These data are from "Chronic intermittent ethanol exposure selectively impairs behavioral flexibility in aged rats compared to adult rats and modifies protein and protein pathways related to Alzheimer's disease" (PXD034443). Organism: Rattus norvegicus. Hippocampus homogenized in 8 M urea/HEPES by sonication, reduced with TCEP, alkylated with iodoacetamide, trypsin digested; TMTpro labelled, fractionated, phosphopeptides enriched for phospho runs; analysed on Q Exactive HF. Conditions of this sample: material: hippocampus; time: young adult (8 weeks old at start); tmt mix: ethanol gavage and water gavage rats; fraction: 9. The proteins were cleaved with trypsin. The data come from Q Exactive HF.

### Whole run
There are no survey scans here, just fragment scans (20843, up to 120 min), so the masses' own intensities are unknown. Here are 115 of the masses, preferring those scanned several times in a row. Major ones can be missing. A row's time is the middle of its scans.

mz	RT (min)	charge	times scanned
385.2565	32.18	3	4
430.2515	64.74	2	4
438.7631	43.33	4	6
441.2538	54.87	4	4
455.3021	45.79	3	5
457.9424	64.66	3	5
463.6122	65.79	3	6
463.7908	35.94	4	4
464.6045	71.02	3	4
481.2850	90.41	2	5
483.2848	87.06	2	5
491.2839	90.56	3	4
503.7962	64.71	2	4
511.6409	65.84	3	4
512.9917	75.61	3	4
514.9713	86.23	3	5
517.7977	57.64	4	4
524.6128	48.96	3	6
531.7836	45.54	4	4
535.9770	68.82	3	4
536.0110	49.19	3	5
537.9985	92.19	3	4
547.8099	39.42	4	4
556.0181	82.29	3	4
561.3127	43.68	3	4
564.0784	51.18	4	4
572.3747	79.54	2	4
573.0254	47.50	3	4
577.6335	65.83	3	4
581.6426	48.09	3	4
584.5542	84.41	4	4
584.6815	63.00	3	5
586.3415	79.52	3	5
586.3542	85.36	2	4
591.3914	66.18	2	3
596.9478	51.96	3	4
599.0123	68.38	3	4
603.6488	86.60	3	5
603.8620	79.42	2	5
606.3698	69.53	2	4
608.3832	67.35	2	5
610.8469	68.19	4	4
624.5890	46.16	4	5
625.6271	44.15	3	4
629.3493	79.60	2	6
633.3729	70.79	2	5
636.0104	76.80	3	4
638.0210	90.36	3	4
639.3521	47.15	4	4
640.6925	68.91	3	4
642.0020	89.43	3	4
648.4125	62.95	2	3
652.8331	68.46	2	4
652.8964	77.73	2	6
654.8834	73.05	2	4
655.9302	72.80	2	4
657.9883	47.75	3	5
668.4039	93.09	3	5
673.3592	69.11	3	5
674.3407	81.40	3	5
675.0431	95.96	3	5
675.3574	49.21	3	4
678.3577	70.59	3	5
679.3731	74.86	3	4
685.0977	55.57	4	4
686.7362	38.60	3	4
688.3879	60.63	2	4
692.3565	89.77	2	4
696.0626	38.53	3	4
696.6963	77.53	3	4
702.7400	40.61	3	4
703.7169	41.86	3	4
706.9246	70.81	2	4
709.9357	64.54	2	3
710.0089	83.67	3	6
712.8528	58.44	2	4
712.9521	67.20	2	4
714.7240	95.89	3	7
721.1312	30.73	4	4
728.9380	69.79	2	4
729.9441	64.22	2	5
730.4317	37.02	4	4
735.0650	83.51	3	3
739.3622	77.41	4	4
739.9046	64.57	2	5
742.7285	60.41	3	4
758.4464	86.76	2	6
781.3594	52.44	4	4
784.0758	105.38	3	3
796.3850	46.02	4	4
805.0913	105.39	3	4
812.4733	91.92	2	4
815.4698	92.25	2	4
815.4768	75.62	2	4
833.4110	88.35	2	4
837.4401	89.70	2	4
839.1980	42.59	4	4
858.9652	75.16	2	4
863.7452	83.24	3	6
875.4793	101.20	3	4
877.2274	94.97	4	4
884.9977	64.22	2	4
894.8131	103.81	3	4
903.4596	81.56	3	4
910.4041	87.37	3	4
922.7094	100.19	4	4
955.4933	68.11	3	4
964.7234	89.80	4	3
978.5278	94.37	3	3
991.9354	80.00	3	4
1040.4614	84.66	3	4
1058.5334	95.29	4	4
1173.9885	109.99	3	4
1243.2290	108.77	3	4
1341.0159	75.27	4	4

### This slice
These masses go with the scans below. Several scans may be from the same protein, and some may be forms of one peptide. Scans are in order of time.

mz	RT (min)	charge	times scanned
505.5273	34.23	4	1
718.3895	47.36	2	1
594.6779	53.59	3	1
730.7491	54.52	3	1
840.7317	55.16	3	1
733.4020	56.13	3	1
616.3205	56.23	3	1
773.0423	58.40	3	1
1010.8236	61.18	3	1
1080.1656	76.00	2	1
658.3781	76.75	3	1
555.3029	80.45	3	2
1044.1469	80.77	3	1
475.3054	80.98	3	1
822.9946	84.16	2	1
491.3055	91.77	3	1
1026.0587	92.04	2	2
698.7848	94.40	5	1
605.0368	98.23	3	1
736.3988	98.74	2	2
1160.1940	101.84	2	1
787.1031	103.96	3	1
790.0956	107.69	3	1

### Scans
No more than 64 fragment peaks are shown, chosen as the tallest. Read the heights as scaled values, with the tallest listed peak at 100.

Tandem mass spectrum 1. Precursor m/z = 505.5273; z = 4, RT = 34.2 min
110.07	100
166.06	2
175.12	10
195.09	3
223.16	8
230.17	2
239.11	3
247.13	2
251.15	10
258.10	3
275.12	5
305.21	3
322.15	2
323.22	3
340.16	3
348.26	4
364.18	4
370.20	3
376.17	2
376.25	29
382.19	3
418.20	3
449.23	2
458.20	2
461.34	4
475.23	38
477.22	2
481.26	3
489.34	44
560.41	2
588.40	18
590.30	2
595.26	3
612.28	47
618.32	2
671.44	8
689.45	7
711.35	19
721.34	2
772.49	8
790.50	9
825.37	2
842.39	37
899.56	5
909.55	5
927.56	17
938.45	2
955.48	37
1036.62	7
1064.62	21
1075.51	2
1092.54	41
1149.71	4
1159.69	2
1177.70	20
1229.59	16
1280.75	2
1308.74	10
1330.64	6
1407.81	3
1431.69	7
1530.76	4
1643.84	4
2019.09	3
Candidate: [TMTpro]-ALVTTHHLMVHGNER [almost certain]
Interpreted peaks: 110.07: imm(H), 612.28: y5, 489.34: b2, 1092.54: y9, 475.23: y4, 842.39: y7, 955.48: y8, 376.25: b1, 1064.62: b7, 1177.70: b8, 711.35: y6, 588.40: b3, 927.56: b6, 1229.59: y10, 1308.74: b9, 251.15: HL internal, 175.12: y1, 790.50: b5, 772.49: b5-H2O, 223.16: HL-CO internal, 671.44: b4-H2O, 689.45: b4, 1036.62: a7, 1431.69: y12, 1330.64: y11, 275.12: HH internal, 909.55: b6-H2O, 899.56: a6, 1530.76: y13, 461.34: a2, 348.26: a1, 1149.71: a8, 1643.84: y14, 239.11: TH internal, 418.20: y3, 305.21: whole tag, 595.26: y5-NH3, 195.09: HG internal, 1407.81: b10, 481.26: HLMV internal, 2019.09: p, 340.16: TTH internal, 382.19: HLM internal, 376.17: THH internal, 560.41: a3, 458.20: y4-NH3, 938.45: y8-NH3, 1159.69: b8-H2O, 477.22: TTHH internal, 1075.51: y9-NH3, 322.15: TTH-H2O internal, 825.37: y7-NH3, 247.13: HH-CO internal, 1280.75: a9

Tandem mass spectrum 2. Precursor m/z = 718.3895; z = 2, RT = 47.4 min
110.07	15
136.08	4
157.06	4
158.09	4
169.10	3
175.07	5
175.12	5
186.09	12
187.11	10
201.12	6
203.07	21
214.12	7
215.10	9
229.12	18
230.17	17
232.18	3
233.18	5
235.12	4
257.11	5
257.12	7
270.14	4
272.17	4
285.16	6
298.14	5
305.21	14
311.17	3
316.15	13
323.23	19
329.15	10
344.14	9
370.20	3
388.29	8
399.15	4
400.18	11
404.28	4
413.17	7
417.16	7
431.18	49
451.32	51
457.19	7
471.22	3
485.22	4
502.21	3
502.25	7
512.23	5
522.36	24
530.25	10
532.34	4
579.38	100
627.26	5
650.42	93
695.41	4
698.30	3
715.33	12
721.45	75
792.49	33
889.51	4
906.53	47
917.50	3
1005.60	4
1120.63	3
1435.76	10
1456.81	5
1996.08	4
Candidate: SDIDVNAAAGAK[TMTpro] [almost certain]
Interpreted peaks: 579.38: y3, 650.42: y4, 721.45: y5, 451.32: y1, 431.18: b4, 906.53: y7, 792.49: y6, 522.36: y2, 203.07: b2, 229.12: DI internal, 305.21: whole tag, 316.15: b3, 715.33: b7, 186.09: NA internal, 400.18: DVNA internal, 329.15: DVN internal, 187.11: DV-CO internal, 530.25: b5, 344.14: DID internal, 215.10: DV internal, 413.17: b4-H2O, 257.12: NAA internal, 214.12: VN internal, 502.25: a5, 285.16: VNA internal, 201.12: DI-CO internal, 627.26: b6-NH3, 175.07: a2, 512.23: b5-H2O, 298.14: b3-H2O, 889.51: y7-NH3, 1005.60: y8, 158.09: NA-CO internal, 698.30: b7-NH3, 1120.63: y9

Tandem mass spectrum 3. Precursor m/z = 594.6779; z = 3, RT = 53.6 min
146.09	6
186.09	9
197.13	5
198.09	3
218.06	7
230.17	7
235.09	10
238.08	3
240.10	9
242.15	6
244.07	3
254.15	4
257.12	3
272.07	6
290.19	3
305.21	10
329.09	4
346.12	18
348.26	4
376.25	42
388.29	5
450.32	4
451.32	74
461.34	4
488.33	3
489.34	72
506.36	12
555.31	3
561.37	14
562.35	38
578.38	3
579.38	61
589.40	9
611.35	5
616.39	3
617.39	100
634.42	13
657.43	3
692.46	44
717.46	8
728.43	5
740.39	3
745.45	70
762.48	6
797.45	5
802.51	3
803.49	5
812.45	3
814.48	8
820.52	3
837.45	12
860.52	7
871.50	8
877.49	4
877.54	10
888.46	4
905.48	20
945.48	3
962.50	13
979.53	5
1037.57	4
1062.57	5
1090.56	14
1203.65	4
Candidate: [TMTpro]-ALQQC[Carbamidomethyl]GQLQK[TMTpro] [almost certain]
Interpreted peaks: 617.39: b3, 451.32: y1, 489.34: b2, 745.45: b4, 579.38: y2, 692.46: y3, 376.25: b1, 562.35: y2-NH3, 905.48: b5, 346.12: QC[Carbamidomethyl]G internal, 561.37: y2-H2O, 1090.56: b7, 962.50: b6, 877.54: y5, 305.21: whole tag, 186.09: GQ internal, 589.40: a3, 717.46: a4, 860.52: y5-NH3, 218.06: C[Carbamidomethyl]G internal, 242.15: LQ internal, 728.43: b4-NH3, 803.49: y4-NH3, 1062.57: a7, 888.46: b5-NH3, 348.26: a1, 877.49: a5, 461.34: a2, 1037.57: y6, 1203.65: b8, 820.52: y4, 802.51: y4-H2O, 257.12: QQ internal, 290.19: y2²⁺, 945.48: b6-NH3

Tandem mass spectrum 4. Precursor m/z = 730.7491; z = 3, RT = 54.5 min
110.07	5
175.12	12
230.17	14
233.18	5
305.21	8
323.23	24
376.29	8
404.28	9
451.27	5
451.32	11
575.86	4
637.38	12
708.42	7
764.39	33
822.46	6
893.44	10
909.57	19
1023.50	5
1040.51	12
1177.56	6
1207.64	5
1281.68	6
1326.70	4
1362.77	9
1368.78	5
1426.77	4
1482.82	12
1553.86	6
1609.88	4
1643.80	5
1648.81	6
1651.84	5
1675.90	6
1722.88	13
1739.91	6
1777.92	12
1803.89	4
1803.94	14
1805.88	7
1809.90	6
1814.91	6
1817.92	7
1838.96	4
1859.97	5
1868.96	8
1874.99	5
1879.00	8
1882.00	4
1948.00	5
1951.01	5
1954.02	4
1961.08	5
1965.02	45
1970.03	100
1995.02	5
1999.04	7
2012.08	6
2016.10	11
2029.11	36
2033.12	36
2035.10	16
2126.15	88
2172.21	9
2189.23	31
Candidate: [TMTpro]-K[TMTpro]GDLQW[Dioxidation]NAGEK[TMTpro] [about even]
Interpreted peaks: 909.57: b3, 1722.88: b10-NH3, 637.38: y3, 1482.82: b7, 451.32: y1, 305.21: whole tag, 708.42: y4, 1553.86: b8, 1739.91: b10, 1281.68: y8, 822.46: y5, 1368.78: b6, 1023.50: y6-NH3, 575.86: b5²⁺

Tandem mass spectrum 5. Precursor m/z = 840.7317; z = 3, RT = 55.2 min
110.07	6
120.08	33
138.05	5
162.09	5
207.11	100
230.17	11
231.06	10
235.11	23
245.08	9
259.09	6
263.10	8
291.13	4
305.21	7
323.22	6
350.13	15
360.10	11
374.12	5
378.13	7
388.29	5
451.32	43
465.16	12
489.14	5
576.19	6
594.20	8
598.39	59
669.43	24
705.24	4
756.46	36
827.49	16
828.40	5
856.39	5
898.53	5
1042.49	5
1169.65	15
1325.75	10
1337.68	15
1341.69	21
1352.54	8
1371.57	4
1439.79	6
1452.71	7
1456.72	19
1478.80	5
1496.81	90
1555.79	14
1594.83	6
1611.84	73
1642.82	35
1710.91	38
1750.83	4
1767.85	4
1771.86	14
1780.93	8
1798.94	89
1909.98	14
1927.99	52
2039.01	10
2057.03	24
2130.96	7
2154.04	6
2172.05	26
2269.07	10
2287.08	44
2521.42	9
Candidate: SFDDEESVDGNRPSSAASAFK[TMTpro] [almost certain]
Interpreted peaks: 207.11: a2, 1496.81: y12, 1611.84: y13, 598.39: y2, 451.32: y1, 1710.91: y14, 756.46: y4, 120.08: imm(F), 669.43: y3, 235.11: b2, 827.49: y5, 1169.65: y9, 350.13: b3, 465.16: b4, 360.10: DDE internal, 231.06: DD internal, 2269.07: y19-NH3, 2039.01: y17-NH3, 1325.75: y10, 245.08: DE internal, 1780.93: y15-NH3, 263.10: FD internal, 594.20: b5, 305.21: whole tag, 378.13: FDD internal, 259.09: EE internal, 2154.04: y18-NH3, 1439.79: y11, 576.19: b5-H2O, 489.14: DDEE internal, 374.12: DEE internal, 1478.80: y12-H2O, 898.53: y6, 705.24: b6-H2O

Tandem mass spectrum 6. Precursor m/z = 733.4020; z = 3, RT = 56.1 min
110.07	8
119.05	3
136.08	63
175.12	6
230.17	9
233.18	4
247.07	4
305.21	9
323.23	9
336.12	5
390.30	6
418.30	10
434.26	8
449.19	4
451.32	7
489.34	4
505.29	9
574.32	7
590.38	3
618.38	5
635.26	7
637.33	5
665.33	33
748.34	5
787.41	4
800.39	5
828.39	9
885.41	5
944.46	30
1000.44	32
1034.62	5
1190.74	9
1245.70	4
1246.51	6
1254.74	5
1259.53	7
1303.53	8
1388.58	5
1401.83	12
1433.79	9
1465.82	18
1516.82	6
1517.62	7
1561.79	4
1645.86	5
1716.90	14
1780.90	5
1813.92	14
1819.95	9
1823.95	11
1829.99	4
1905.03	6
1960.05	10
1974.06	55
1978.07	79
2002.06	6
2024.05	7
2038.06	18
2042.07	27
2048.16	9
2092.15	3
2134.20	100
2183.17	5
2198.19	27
Candidate: [TMTpro]-IAEM[Oxidation]GK[TMTpro]PVLGENC[Carbamidomethyl]R [highly likely]
Interpreted peaks: 944.46: y8, 2198.19: p, 1716.90: y13-CH4SO, 418.30: b1, 1190.74: b6-CH4SO, 305.21: whole tag, 1433.79: y10, 635.26: y5, 1516.82: y11-CH4SO, 390.30: a1, 175.12: y1, 618.38: b3, 748.34: y6, 1254.74: b6, 1780.90: y13, 1645.86: y12-CH4SO, 449.19: y3, 489.34: b2, 590.38: a3

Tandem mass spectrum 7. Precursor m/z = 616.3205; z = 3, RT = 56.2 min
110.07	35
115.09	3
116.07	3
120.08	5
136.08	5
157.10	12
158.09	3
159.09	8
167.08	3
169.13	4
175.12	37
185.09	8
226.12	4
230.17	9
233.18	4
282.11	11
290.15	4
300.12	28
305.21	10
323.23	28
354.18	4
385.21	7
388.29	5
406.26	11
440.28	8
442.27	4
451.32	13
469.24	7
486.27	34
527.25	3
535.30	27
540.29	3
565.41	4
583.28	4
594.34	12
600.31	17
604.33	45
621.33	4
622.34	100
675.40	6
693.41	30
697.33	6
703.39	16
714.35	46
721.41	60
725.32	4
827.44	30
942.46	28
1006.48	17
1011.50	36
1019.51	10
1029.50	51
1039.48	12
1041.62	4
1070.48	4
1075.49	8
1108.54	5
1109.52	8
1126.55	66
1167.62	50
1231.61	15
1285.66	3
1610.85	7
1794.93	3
Candidate: [TMTpro]-TESVPSDINNPVDR [almost certain]
Interpreted peaks: 622.34: b3, 1126.55: y10, 721.41: b4, 1029.50: y9, 714.35: y6, 604.33: b3-H2O, 175.12: y1, 486.27: y4, 693.41: a4, 827.44: y7, 300.12: PSD internal, 942.46: y8, 535.30: b2, 600.31: y5, 703.39: b4-H2O, 594.34: a3, 157.10: PS-CO internal, 406.26: b1, 282.11: PSD-H2O internal, 305.21: whole tag, 1109.52: y10-NH3, 185.09: PS internal, 469.24: y4-NH3, 697.33: y6-NH3, 1108.54: y10-H2O, 583.28: y5-NH3, 290.15: y2, 167.08: PS-H2O internal, 527.25: PSDIN internal, 158.09: y1-NH3

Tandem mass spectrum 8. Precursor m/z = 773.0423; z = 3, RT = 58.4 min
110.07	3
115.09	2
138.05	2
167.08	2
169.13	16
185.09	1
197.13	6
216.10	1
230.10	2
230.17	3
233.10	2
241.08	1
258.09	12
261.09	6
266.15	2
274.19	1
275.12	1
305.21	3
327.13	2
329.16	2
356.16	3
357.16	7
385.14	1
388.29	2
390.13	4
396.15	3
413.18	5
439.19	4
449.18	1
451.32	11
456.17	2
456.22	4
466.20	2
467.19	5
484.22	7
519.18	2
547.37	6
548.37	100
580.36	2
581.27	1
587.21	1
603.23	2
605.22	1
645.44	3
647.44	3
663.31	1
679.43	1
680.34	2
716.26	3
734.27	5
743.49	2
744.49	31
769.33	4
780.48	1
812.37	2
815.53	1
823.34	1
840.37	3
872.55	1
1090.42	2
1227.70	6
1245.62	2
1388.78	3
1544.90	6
Candidate: MEEESGAPC[Carbamidomethyl]VPSGNGAPVPK[TMTpro] [almost certain]
Interpreted peaks: 548.37: y2, 744.49: y4, 169.13: VP-CO internal, 258.09: PC[Carbamidomethyl] internal, 451.32: y1, 357.16: PC[Carbamidomethyl]V internal, 484.22: PSGNGA internal, 1227.70: y10, 197.13: VP internal, 261.09: b2, 413.18: PSGNG internal, 734.27: b7, 390.13: b3, 647.44: y3, 356.16: PSGN internal, 716.26: b7-H2O, 305.21: whole tag, 233.10: a2, 230.10: PC[Carbamidomethyl]-CO internal, 167.08: PS-H2O internal, 1090.42: b10, 519.18: b4, 185.09: PS internal, 216.10: SGA internal, 815.53: y5, 872.55: y6

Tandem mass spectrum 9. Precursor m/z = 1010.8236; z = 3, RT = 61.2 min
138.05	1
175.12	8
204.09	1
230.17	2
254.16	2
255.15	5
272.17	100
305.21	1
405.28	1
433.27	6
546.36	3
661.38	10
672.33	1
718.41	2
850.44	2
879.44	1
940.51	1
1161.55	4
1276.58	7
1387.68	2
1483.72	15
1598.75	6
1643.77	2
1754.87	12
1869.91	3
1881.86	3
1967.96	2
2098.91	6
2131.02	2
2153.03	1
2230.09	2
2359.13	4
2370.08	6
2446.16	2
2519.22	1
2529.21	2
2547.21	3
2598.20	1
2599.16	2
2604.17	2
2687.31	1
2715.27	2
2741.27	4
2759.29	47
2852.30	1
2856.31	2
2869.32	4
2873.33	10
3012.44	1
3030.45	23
Candidate: [TMTpro]-QLDGC[Carbamidomethyl]PADDGGPRPVQYVESTPDPR [almost certain]
Interpreted peaks: 272.17: y2, 2759.29: b23, 3030.45: p, 1754.87: y16, 661.38: b3, 175.12: y1, 1276.58: b9, 2370.08: y22, 433.27: b1, 255.15: y2-NH3, 2359.13: b19, 2741.27: b23-H2O, 1161.55: b8, 1869.91: y17, 546.36: b2, 2547.21: b21, 2230.09: b18, 254.16: y2-H2O, 2529.21: b21-H2O, 2131.02: b17, 2446.16: b20, 1643.77: b13, 1967.96: b16, 1387.68: y12, 718.41: b4, 2598.20: y24, 2519.22: a21, 405.28: a1, 2153.03: y20, 305.21: whole tag, 672.33: y6

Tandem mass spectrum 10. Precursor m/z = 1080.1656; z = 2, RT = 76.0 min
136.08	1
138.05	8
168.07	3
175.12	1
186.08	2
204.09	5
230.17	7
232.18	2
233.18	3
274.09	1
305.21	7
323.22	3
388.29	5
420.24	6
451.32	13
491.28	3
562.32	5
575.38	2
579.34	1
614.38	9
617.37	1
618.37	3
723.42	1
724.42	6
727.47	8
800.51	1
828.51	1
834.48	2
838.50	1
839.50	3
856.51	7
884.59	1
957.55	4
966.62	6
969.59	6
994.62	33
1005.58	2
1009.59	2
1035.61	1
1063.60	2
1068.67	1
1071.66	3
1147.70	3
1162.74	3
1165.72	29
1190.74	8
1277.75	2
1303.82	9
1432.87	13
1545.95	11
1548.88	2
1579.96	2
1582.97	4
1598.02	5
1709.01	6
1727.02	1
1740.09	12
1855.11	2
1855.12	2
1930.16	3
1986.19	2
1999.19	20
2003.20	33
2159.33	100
Candidate: [TMTpro]-DAAK[TMTpro]PVIELYK[TMTpro] [almost certain]
Interpreted peaks: 2159.33: p, 994.62: b4, 1165.72: y7, 451.32: y1, 1432.87: b8, 1740.09: y10, 1545.95: b9, 614.38: y2, 1303.82: b7, 1190.74: b6, 727.47: y3, 856.51: y4, 305.21: whole tag, 420.24: b1, 966.62: a4, 1709.01: b10, 969.59: y5, 1598.02: y8, 562.32: b3, 491.28: b2, 1162.74: a6, 1147.70: y7-H2O, 575.38: AAK[TMTpro] internal, 838.50: y4-H2O, 1068.67: y6, 136.08: imm(Y)

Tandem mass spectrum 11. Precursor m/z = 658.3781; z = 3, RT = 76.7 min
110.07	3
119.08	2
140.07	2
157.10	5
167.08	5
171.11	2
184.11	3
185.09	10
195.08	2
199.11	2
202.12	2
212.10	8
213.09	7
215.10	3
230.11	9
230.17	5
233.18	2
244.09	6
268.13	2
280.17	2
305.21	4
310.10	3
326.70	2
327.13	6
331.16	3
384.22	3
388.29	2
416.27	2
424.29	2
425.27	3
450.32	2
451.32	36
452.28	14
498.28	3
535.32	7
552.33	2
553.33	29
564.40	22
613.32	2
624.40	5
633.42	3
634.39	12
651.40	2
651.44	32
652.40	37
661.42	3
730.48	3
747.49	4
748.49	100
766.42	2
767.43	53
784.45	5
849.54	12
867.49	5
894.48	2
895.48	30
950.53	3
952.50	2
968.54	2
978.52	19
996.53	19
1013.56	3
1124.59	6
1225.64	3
Candidate: [TMTpro]-FTVDQTQTPSLK[TMTpro] [almost certain]
Interpreted peaks: 748.49: y4, 767.43: b4, 652.40: b3, 451.32: y1, 651.44: y3, 895.48: b5, 553.33: b2, 564.40: y2, 978.52: b6-H2O, 996.53: b6, 452.28: b1, 849.54: y5, 634.39: b3-H2O, 185.09: PS internal, 230.11: QT internal, 212.10: QT-H2O internal, 535.32: b2-H2O, 244.09: DQ internal, 1124.59: b7, 167.08: PS-H2O internal, 867.49: a5, 624.40: a3, 157.10: PS-CO internal, 305.21: whole tag, 425.27: y5²⁺, 331.16: TQT internal, 215.10: VD internal, 1225.64: b8, 633.42: y3-H2O, 730.48: y4-H2O, 968.54: a6, 171.11: TP-CO internal, 199.11: TP internal, 202.12: QT-CO internal, 416.27: y5-H2O²⁺, 424.29: a1

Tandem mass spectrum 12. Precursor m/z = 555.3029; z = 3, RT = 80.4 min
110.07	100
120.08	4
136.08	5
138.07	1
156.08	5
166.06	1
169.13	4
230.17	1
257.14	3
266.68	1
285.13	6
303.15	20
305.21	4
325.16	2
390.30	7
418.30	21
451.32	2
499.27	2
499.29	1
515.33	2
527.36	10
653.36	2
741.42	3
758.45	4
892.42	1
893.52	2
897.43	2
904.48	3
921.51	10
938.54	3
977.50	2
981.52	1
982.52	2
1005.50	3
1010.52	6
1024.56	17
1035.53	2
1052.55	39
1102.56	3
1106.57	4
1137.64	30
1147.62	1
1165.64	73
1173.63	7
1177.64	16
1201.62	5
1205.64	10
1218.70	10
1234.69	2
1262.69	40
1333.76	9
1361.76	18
Candidate: [TMTpro]-ARPEYMLPVHF [almost certain]
Interpreted peaks: 110.07: imm(H), 1165.64: b7, 1262.69: b8, 1052.55: b6, 1137.64: a7, 303.15: y2, 1361.76: b9, 1024.56: a6, 921.51: b5, 1333.76: a9, 285.13: y2-H2O, 136.08: imm(Y), 305.21: whole tag, 120.08: imm(F), 758.45: b4, 904.48: b5-NH3, 741.42: b4-NH3, 1234.69: a8, 893.52: a5, 499.27: y4, 515.33: b2-NH3, 1035.53: b6-NH3, 1147.62: b7-H2O, 266.68: b2²⁺

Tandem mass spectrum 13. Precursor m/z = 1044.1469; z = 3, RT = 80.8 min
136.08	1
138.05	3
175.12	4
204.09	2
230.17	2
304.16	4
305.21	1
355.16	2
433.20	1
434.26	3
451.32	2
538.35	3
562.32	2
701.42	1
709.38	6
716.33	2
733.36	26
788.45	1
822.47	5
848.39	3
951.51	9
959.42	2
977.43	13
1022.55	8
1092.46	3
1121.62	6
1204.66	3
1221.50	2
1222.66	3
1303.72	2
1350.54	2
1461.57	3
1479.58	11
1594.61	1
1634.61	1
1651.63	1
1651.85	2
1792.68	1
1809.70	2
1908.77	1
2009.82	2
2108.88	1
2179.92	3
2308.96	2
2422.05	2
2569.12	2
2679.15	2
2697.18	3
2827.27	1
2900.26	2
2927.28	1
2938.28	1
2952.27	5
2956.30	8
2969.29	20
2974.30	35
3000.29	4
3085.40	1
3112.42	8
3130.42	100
Candidate: [TMTpro]-EQFLEAVTVSAGDEEEDEDGSREER [almost certain]
Interpreted peaks: 3130.42: p, 733.36: y6, 977.43: y8, 1479.58: y12, 951.51: b5, 1022.55: b6, 2956.30: b24, 709.38: b3, 1121.62: b7, 822.47: b4, 304.16: y2, 175.12: y1, 2179.92: y20, 1222.66: b8, 2697.18: y24, 848.39: y7, 1204.66: b8-H2O, 1092.46: y9, 434.26: b1, 1461.57: y12-H2O, 1221.50: y10, 1303.72: b9-H2O, 2569.12: y23, 562.32: b2, 1809.70: y16, 1350.54: y11, 2679.15: y24-H2O, 2422.05: y22, 2308.96: y21, 2009.82: y18, 959.42: y8-H2O, 1651.85: b13, 716.33: y6-NH3, 1634.61: y14-NH3, 1792.68: y16-NH3, 1651.63: y14, 2827.27: b23, 1594.61: y13, 305.21: whole tag, 2108.88: y19, 1908.77: y17, 433.20: y3

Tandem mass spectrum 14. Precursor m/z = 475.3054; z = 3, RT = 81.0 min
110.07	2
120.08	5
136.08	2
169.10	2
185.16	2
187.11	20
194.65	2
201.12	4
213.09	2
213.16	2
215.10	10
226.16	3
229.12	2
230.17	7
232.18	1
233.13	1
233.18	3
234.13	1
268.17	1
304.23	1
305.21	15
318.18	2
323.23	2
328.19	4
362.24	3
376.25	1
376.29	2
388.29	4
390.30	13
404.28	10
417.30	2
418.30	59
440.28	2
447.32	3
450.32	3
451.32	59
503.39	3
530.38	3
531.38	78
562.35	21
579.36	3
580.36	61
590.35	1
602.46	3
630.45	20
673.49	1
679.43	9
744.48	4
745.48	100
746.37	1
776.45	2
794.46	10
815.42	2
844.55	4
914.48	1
Candidate: [TMTpro]-ILVDVEK[TMTpro] [almost certain]
Interpreted peaks: 745.48: b4, 531.38: b2, 580.36: y2, 451.32: y1, 418.30: b1, 562.35: y2-H2O, 187.11: VD-CO internal, 630.45: b3, 305.21: whole tag, 390.30: a1, 215.10: VD internal, 794.46: y4, 679.43: y3, 201.12: VE-CO internal, 844.55: b5, 328.19: LVD internal, 226.16: y1²⁺, 503.39: a2, 602.46: a3, 229.12: VE internal, 213.16: LV internal, 185.16: LV-CO internal, 776.45: y4-H2O

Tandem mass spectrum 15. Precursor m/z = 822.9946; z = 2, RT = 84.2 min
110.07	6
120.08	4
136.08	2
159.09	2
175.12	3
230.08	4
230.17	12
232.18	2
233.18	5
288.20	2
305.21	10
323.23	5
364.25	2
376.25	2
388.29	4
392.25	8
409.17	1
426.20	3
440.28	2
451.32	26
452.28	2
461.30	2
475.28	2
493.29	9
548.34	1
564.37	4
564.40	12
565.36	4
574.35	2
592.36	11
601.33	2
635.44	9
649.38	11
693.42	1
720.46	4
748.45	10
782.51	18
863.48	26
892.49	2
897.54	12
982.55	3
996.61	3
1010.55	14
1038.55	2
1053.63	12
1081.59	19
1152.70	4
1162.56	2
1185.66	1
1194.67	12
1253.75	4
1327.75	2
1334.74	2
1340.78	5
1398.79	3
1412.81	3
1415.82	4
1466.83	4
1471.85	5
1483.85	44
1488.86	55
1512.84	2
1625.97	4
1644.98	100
Candidate: [TMTpro]-STVGVDFALK[TMTpro] [almost certain]
Interpreted peaks: 1644.98: p, 863.48: b6, 451.32: y1, 1081.59: b8, 782.51: y4, 1010.55: b7, 1053.63: y7, 564.40: y2, 897.54: y5, 1194.67: b9, 649.38: b4, 592.36: b3, 748.45: b5, 305.21: whole tag, 493.29: b2, 635.44: y3, 392.25: b1, 1152.70: y8, 564.37: a3, 1253.75: y9, 120.08: imm(F), 720.46: a5, 996.61: y6, 982.55: a7, 475.28: b2-H2O, 574.35: b3-H2O, 364.25: a1

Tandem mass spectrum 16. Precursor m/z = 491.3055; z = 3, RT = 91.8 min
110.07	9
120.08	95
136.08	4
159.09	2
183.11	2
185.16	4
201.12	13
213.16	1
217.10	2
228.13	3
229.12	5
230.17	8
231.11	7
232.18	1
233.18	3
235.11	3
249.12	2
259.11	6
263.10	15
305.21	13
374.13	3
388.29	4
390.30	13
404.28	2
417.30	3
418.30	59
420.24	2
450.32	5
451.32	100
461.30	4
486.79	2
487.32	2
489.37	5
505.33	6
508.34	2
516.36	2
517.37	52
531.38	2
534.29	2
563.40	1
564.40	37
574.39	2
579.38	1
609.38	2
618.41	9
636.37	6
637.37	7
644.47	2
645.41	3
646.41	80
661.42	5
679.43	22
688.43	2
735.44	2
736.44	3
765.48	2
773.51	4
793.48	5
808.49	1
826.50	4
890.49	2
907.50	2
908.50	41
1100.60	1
Candidate: [TMTpro]-LVEFDLK[TMTpro] [almost certain]
Interpreted peaks: 451.32: y1, 120.08: imm(F), 646.41: b3, 418.30: b1, 517.37: b2, 908.50: b5, 564.40: y2, 679.43: y3, 263.10: FD internal, 305.21: whole tag, 201.12: VE-CO internal, 390.30: a1, 618.41: a3, 661.42: y3-H2O, 793.48: b4, 229.12: VE internal, 489.37: a2, 826.50: y4, 235.11: FD-CO internal, 890.49: b5-H2O, 765.48: a4, 808.49: y4-H2O

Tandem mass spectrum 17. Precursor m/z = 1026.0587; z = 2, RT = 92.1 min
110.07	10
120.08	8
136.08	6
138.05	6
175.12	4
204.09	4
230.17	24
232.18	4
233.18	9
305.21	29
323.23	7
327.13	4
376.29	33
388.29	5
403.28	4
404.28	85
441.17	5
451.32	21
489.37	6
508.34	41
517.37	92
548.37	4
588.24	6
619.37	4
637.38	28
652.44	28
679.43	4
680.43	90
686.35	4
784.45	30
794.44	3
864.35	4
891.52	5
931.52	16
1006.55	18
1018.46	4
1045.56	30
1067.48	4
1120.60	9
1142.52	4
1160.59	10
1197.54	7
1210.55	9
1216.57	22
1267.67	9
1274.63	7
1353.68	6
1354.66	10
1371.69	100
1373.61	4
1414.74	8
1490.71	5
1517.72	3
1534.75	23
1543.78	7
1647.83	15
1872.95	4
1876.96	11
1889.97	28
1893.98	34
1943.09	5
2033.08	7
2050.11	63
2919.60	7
Candidate: [TMTpro]-VLYPNDNFFEGK[TMTpro] [almost certain]
Interpreted peaks: 1371.69: y9, 517.37: b2, 680.43: b3, 404.28: b1, 508.34: y2, 376.29: a1, 1045.56: y6, 784.45: y4, 305.21: whole tag, 652.44: a3, 637.38: y3, 1534.75: y10, 451.32: y1, 1006.55: b6, 931.52: y5, 1647.83: y11, 1354.66: y9-NH3, 1160.59: y7, 1267.67: b8, 1120.60: b7, 120.08: imm(F), 1414.74: b9, 1543.78: b10, 1274.63: y8, 588.24: PNDNF internal, 1353.68: y9-H2O, 489.37: a2, 136.08: imm(Y), 891.52: b5, 441.17: PNDN internal, 327.13: PND internal, 686.35: y9²⁺, 619.37: y3-H2O, 1517.72: y10-NH3

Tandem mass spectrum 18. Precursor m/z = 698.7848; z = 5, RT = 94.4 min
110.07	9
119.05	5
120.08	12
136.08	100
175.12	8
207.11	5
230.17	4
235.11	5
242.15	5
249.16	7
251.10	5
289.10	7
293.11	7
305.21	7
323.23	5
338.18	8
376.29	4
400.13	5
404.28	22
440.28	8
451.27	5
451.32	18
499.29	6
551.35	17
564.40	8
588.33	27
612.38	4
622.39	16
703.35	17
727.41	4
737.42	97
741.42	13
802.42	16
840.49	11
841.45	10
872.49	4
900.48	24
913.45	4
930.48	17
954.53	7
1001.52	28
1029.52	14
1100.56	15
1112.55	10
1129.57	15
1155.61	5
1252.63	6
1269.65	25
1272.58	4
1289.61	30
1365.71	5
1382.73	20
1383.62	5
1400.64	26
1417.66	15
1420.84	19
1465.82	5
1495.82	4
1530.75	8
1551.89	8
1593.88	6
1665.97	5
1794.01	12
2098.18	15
Candidate: none found

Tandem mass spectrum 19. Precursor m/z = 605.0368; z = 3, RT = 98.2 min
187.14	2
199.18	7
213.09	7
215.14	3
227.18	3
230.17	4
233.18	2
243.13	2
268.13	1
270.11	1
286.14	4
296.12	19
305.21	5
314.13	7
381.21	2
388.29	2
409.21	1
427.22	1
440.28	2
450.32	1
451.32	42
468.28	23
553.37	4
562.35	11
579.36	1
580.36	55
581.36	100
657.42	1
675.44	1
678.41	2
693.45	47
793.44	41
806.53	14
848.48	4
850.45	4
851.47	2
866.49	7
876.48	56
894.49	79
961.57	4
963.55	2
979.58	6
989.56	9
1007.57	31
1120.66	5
Candidate: [TMTpro]-YLPDTLLLEK[TMTpro] [almost certain]
Interpreted peaks: 581.36: b2, 894.49: b5, 876.48: b5-H2O, 580.36: y2, 693.45: y3, 451.32: y1, 793.44: b4, 1007.57: b6, 468.28: b1, 296.12: PDT-H2O internal, 806.53: y4, 562.35: y2-H2O, 989.56: b6-H2O, 213.09: PD internal, 314.13: PDT internal, 199.18: LL-CO internal, 866.49: a5, 979.58: a6, 305.21: whole tag, 1120.66: b7, 553.37: a2, 215.14: TL internal, 227.18: LL internal, 440.28: a1, 243.13: LE internal, 678.41: b3, 187.14: TL-CO internal, 675.44: y3-H2O, 427.22: LPDT internal

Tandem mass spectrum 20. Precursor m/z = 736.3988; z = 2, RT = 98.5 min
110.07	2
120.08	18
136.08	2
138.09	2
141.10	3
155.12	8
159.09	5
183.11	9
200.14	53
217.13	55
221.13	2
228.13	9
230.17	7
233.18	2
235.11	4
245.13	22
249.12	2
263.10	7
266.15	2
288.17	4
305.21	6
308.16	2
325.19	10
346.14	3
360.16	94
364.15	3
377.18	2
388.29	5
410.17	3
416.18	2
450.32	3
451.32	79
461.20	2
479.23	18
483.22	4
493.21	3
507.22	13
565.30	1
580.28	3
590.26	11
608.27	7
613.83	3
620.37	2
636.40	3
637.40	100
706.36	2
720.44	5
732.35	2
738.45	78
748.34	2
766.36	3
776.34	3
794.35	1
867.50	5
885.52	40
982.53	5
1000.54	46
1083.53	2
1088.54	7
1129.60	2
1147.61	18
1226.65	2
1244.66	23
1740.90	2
Candidate: NLPFDFTWK[TMTpro] [almost certain]
Interpreted peaks: 637.40: y2, 360.16: PFD internal, 451.32: y1, 738.45: y3, 217.13: PF-CO internal, 200.14: a2, 1000.54: y5, 885.52: y4, 1244.66: y7, 245.13: PF internal, 1147.61: y6, 120.08: imm(F), 507.22: PFDF internal, 325.19: b3, 228.13: b2, 263.10: FD internal, 608.27: PFDFT internal, 305.21: whole tag, 867.50: y4-H2O, 982.53: y5-H2O, 159.09: imm(W), 720.44: y3-H2O, 235.11: FD-CO internal, 613.83: y7-H2O²⁺, 364.15: DFT internal, 346.14: DFT-H2O internal, 410.17: FDF internal, 1129.60: y6-H2O, 620.37: y2-NH3, 249.12: FT internal, 1226.65: y7-H2O, 308.16: b3-NH3, 221.13: FT-CO internal, 794.35: PFDFTW internal, 565.30: y6-H2O²⁺

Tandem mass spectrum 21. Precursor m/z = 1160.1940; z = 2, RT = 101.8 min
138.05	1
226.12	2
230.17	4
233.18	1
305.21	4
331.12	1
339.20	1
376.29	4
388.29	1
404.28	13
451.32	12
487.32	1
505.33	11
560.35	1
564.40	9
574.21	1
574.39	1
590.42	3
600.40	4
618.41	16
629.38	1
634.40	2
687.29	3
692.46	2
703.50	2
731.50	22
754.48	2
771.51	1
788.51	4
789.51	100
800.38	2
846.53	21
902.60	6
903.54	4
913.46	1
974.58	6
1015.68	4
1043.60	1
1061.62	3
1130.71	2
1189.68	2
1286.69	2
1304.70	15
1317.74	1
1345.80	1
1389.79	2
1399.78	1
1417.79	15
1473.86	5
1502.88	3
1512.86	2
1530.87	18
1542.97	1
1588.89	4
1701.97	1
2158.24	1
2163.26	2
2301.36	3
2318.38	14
Candidate: [TMTpro]-VTILN[Deamidated]GASQDLIPQLK[TMTpro] [almost certain]
Interpreted peaks: 789.51: y4, 731.50: b4, 846.53: b5, 1530.87: b12, 618.41: b3, 1417.79: b11, 1304.70: b10, 404.28: b1, 451.32: y1, 505.33: b2, 564.40: y2, 974.58: b7, 902.60: y5, 1473.86: y11, 305.21: whole tag, 376.29: a1, 1588.89: y12, 1015.68: y6, 903.54: b6, 600.40: b3-H2O, 590.42: a3, 1061.62: b8, 1502.88: a12, 1189.68: b9, 1512.86: b12-H2O, 692.46: y3, 1389.79: a11, 1130.71: y7, 226.12: PQ internal, 1286.69: b10-H2O, 703.50: a4, 771.51: y4-H2O, 487.32: b2-H2O, 1701.97: y13, 331.12: SQD internal, 1399.78: b11-H2O, 339.20: IPQ internal, 1043.60: b8-H2O, 1345.80: y9

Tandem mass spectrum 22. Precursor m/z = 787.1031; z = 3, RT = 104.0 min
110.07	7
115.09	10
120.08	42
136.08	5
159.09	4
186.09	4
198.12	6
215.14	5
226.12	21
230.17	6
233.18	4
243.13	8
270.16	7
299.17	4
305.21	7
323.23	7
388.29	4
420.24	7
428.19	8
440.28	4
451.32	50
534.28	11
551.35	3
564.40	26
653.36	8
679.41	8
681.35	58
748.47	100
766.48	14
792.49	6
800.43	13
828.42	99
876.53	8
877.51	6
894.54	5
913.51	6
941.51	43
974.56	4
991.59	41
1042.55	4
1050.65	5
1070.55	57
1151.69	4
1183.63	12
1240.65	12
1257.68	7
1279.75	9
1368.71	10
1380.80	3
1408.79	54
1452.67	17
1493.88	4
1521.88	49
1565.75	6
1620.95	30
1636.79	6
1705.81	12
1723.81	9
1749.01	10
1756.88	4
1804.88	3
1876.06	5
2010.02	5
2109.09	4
Candidate: [TMTpro]-DNFFIELGQPQW[Oxidation]LK[TMTpro] [highly likely]
Interpreted peaks: 748.47: y3-H2O, 828.42: b4, 681.35: b3, 1070.55: b6, 451.32: y1, 941.51: b5, 120.08: imm(F), 991.59: y5, 564.40: y2, 226.12: QP internal, 766.48: y3, 800.43: a4, 1240.65: b8, 1183.63: b7, 534.28: b2, 1368.71: b9, 428.19: PQW[Oxidation] internal, 653.36: a3, 243.13: IE internal, 876.53: y4-H2O, 420.24: b1, 305.21: whole tag, 877.51: y4-NH3, 913.51: y12²⁺, 198.12: QP-CO internal, 894.54: y4, 215.14: IE-CO internal, 974.56: y5-NH3, 1042.55: a6, 159.09: imm(W), 186.09: GQ internal, 299.17: LGQ internal

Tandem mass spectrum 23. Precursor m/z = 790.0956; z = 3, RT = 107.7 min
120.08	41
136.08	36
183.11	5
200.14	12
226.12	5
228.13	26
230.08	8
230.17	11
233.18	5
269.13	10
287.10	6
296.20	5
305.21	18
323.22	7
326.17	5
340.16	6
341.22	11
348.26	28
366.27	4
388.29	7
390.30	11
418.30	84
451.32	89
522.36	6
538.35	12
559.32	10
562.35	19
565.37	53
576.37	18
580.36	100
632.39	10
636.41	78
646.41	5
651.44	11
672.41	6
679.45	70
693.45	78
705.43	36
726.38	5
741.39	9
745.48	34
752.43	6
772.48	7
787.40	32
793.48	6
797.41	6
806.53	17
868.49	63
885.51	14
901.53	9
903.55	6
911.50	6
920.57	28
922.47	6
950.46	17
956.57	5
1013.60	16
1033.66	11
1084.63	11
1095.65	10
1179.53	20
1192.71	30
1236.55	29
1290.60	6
Candidate: [TMTpro]-LFAC[Trioxidation]YNDGVINLLEK[TMTpro] [highly likely]
Interpreted peaks: 580.36: y2, 451.32: y1, 418.30: b1, 636.41: b3, 693.45: y3, 565.37: b2, 120.08: imm(F), 136.08: imm(Y), 787.40: b4, 1236.55: b8, 920.57: y5, 228.13: IN internal, 1179.53: b7, 562.35: y2-H2O, 305.21: whole tag, 950.46: b5, 806.53: y4, 200.14: IN-CO internal, 341.22: INL internal, 390.30: a1, 1033.66: y6, 230.08: ND internal, 922.47: a5, 287.10: NDG internal, 903.55: y5-NH3

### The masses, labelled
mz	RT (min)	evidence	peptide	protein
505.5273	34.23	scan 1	[TMTpro]-ALVTTHHLMVHGNER	Snap91
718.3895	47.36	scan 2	SDIDVNAAAGAK[TMTpro]	Clasp2
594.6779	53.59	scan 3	[TMTpro]-ALQQC[Carbamidomethyl]GQLQK[TMTpro]	Ksr1
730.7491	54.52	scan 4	[TMTpro]-K[TMTpro]GDLQW[Dioxidation]NAGEK[TMTpro] (only a guess)	Snap91, if the peptide is right
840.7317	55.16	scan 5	SFDDEESVDGNRPSSAASAFK[TMTpro]	Clasp2
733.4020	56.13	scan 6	[TMTpro]-IAEM[Oxidation]GK[TMTpro]PVLGENC[Carbamidomethyl]R	Slc8a2
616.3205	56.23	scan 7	[TMTpro]-TESVPSDINNPVDR	Ksr1
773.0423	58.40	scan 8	MEEESGAPC[Carbamidomethyl]VPSGNGAPVPK[TMTpro]	Hnrnpm
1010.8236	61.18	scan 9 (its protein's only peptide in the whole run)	[TMTpro]-QLDGC[Carbamidomethyl]PADDGGPRPVQYVESTPDPR	Mcrip2 (rests on one peptide)
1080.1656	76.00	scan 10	[TMTpro]-DAAK[TMTpro]PVIELYK[TMTpro]	Ak4
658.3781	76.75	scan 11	[TMTpro]-FTVDQTQTPSLK[TMTpro]	Clasp2
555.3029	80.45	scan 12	[TMTpro]-ARPEYMLPVHF	Pygb
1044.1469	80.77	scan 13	[TMTpro]-EQFLEAVTVSAGDEEEDEDGSREER	Slc8a2
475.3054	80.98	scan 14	[TMTpro]-ILVDVEK[TMTpro]	Pygb
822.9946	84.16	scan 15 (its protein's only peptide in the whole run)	[TMTpro]-STVGVDFALK[TMTpro]	Rab29 (rests on one peptide)
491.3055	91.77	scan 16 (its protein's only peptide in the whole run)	[TMTpro]-LVEFDLK[TMTpro]	Fars2 (rests on one peptide)
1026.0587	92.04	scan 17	[TMTpro]-VLYPNDNFFEGK[TMTpro]	Pygb (or a close relative)
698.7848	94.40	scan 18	unknown	-
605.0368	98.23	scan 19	[TMTpro]-YLPDTLLLEK[TMTpro]	Comt
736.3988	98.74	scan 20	NLPFDFTWK[TMTpro]	Hnrnpm
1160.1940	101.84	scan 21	[TMTpro]-VTILN[Deamidated]GASQDLIPQLK[TMTpro]	Comt
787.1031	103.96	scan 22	[TMTpro]-DNFFIELGQPQW[Oxidation]LK[TMTpro]	Slc8a2
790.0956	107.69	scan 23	[TMTpro]-LFAC[Trioxidation]YNDGVINLLEK[TMTpro]	Snap91

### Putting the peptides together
- Scans 1 and 23: 2 peptides of Clathrin coat assembly protein AP180 (Snap91, Q05140). These scans cover residues 78-92 and 207-221 of its 915 residues. Scan 4 may belong here too.
- Scans 2, 5 and 11: 3 peptides of CLIP-associating protein 2 (Clasp2, Q99JD4). These scans cover residues 14-34, 376-387 and 772-783 of its 1286 residues.
- Scans 3 and 7: 2 peptides of Kinase suppressor of ras 1 (Ksr1, A0A8I6AAT0). These scans cover residues 37-46 and 392-405 of its 915 residues.
- Scans 6, 13 and 22: 3 peptides of Sodium/calcium exchanger 2 (Slc8a2, P48768). These scans cover residues 605-618, 645-658 and 693-717 of its 921 residues.
- Scans 8 and 20: 2 peptides of Heterogeneous nuclear ribonucleoprotein M (Hnrnpm, Q62826). These scans cover residues 18-37 and 619-627 of its 690 residues.
- Scans 12, 14 and 17: 3 peptides of Glycogen phosphorylase, brain form (Pygb, P53534). These scans cover residues 193-203, 279-290 and 353-359 of its 838 residues. 1 of the peptides could also come from a close relative.
- Scans 19 and 21: 2 peptides of Catechol O-methyltransferase (Comt, P22734). These scans cover residues 155-170 and 190-199 of its 264 residues.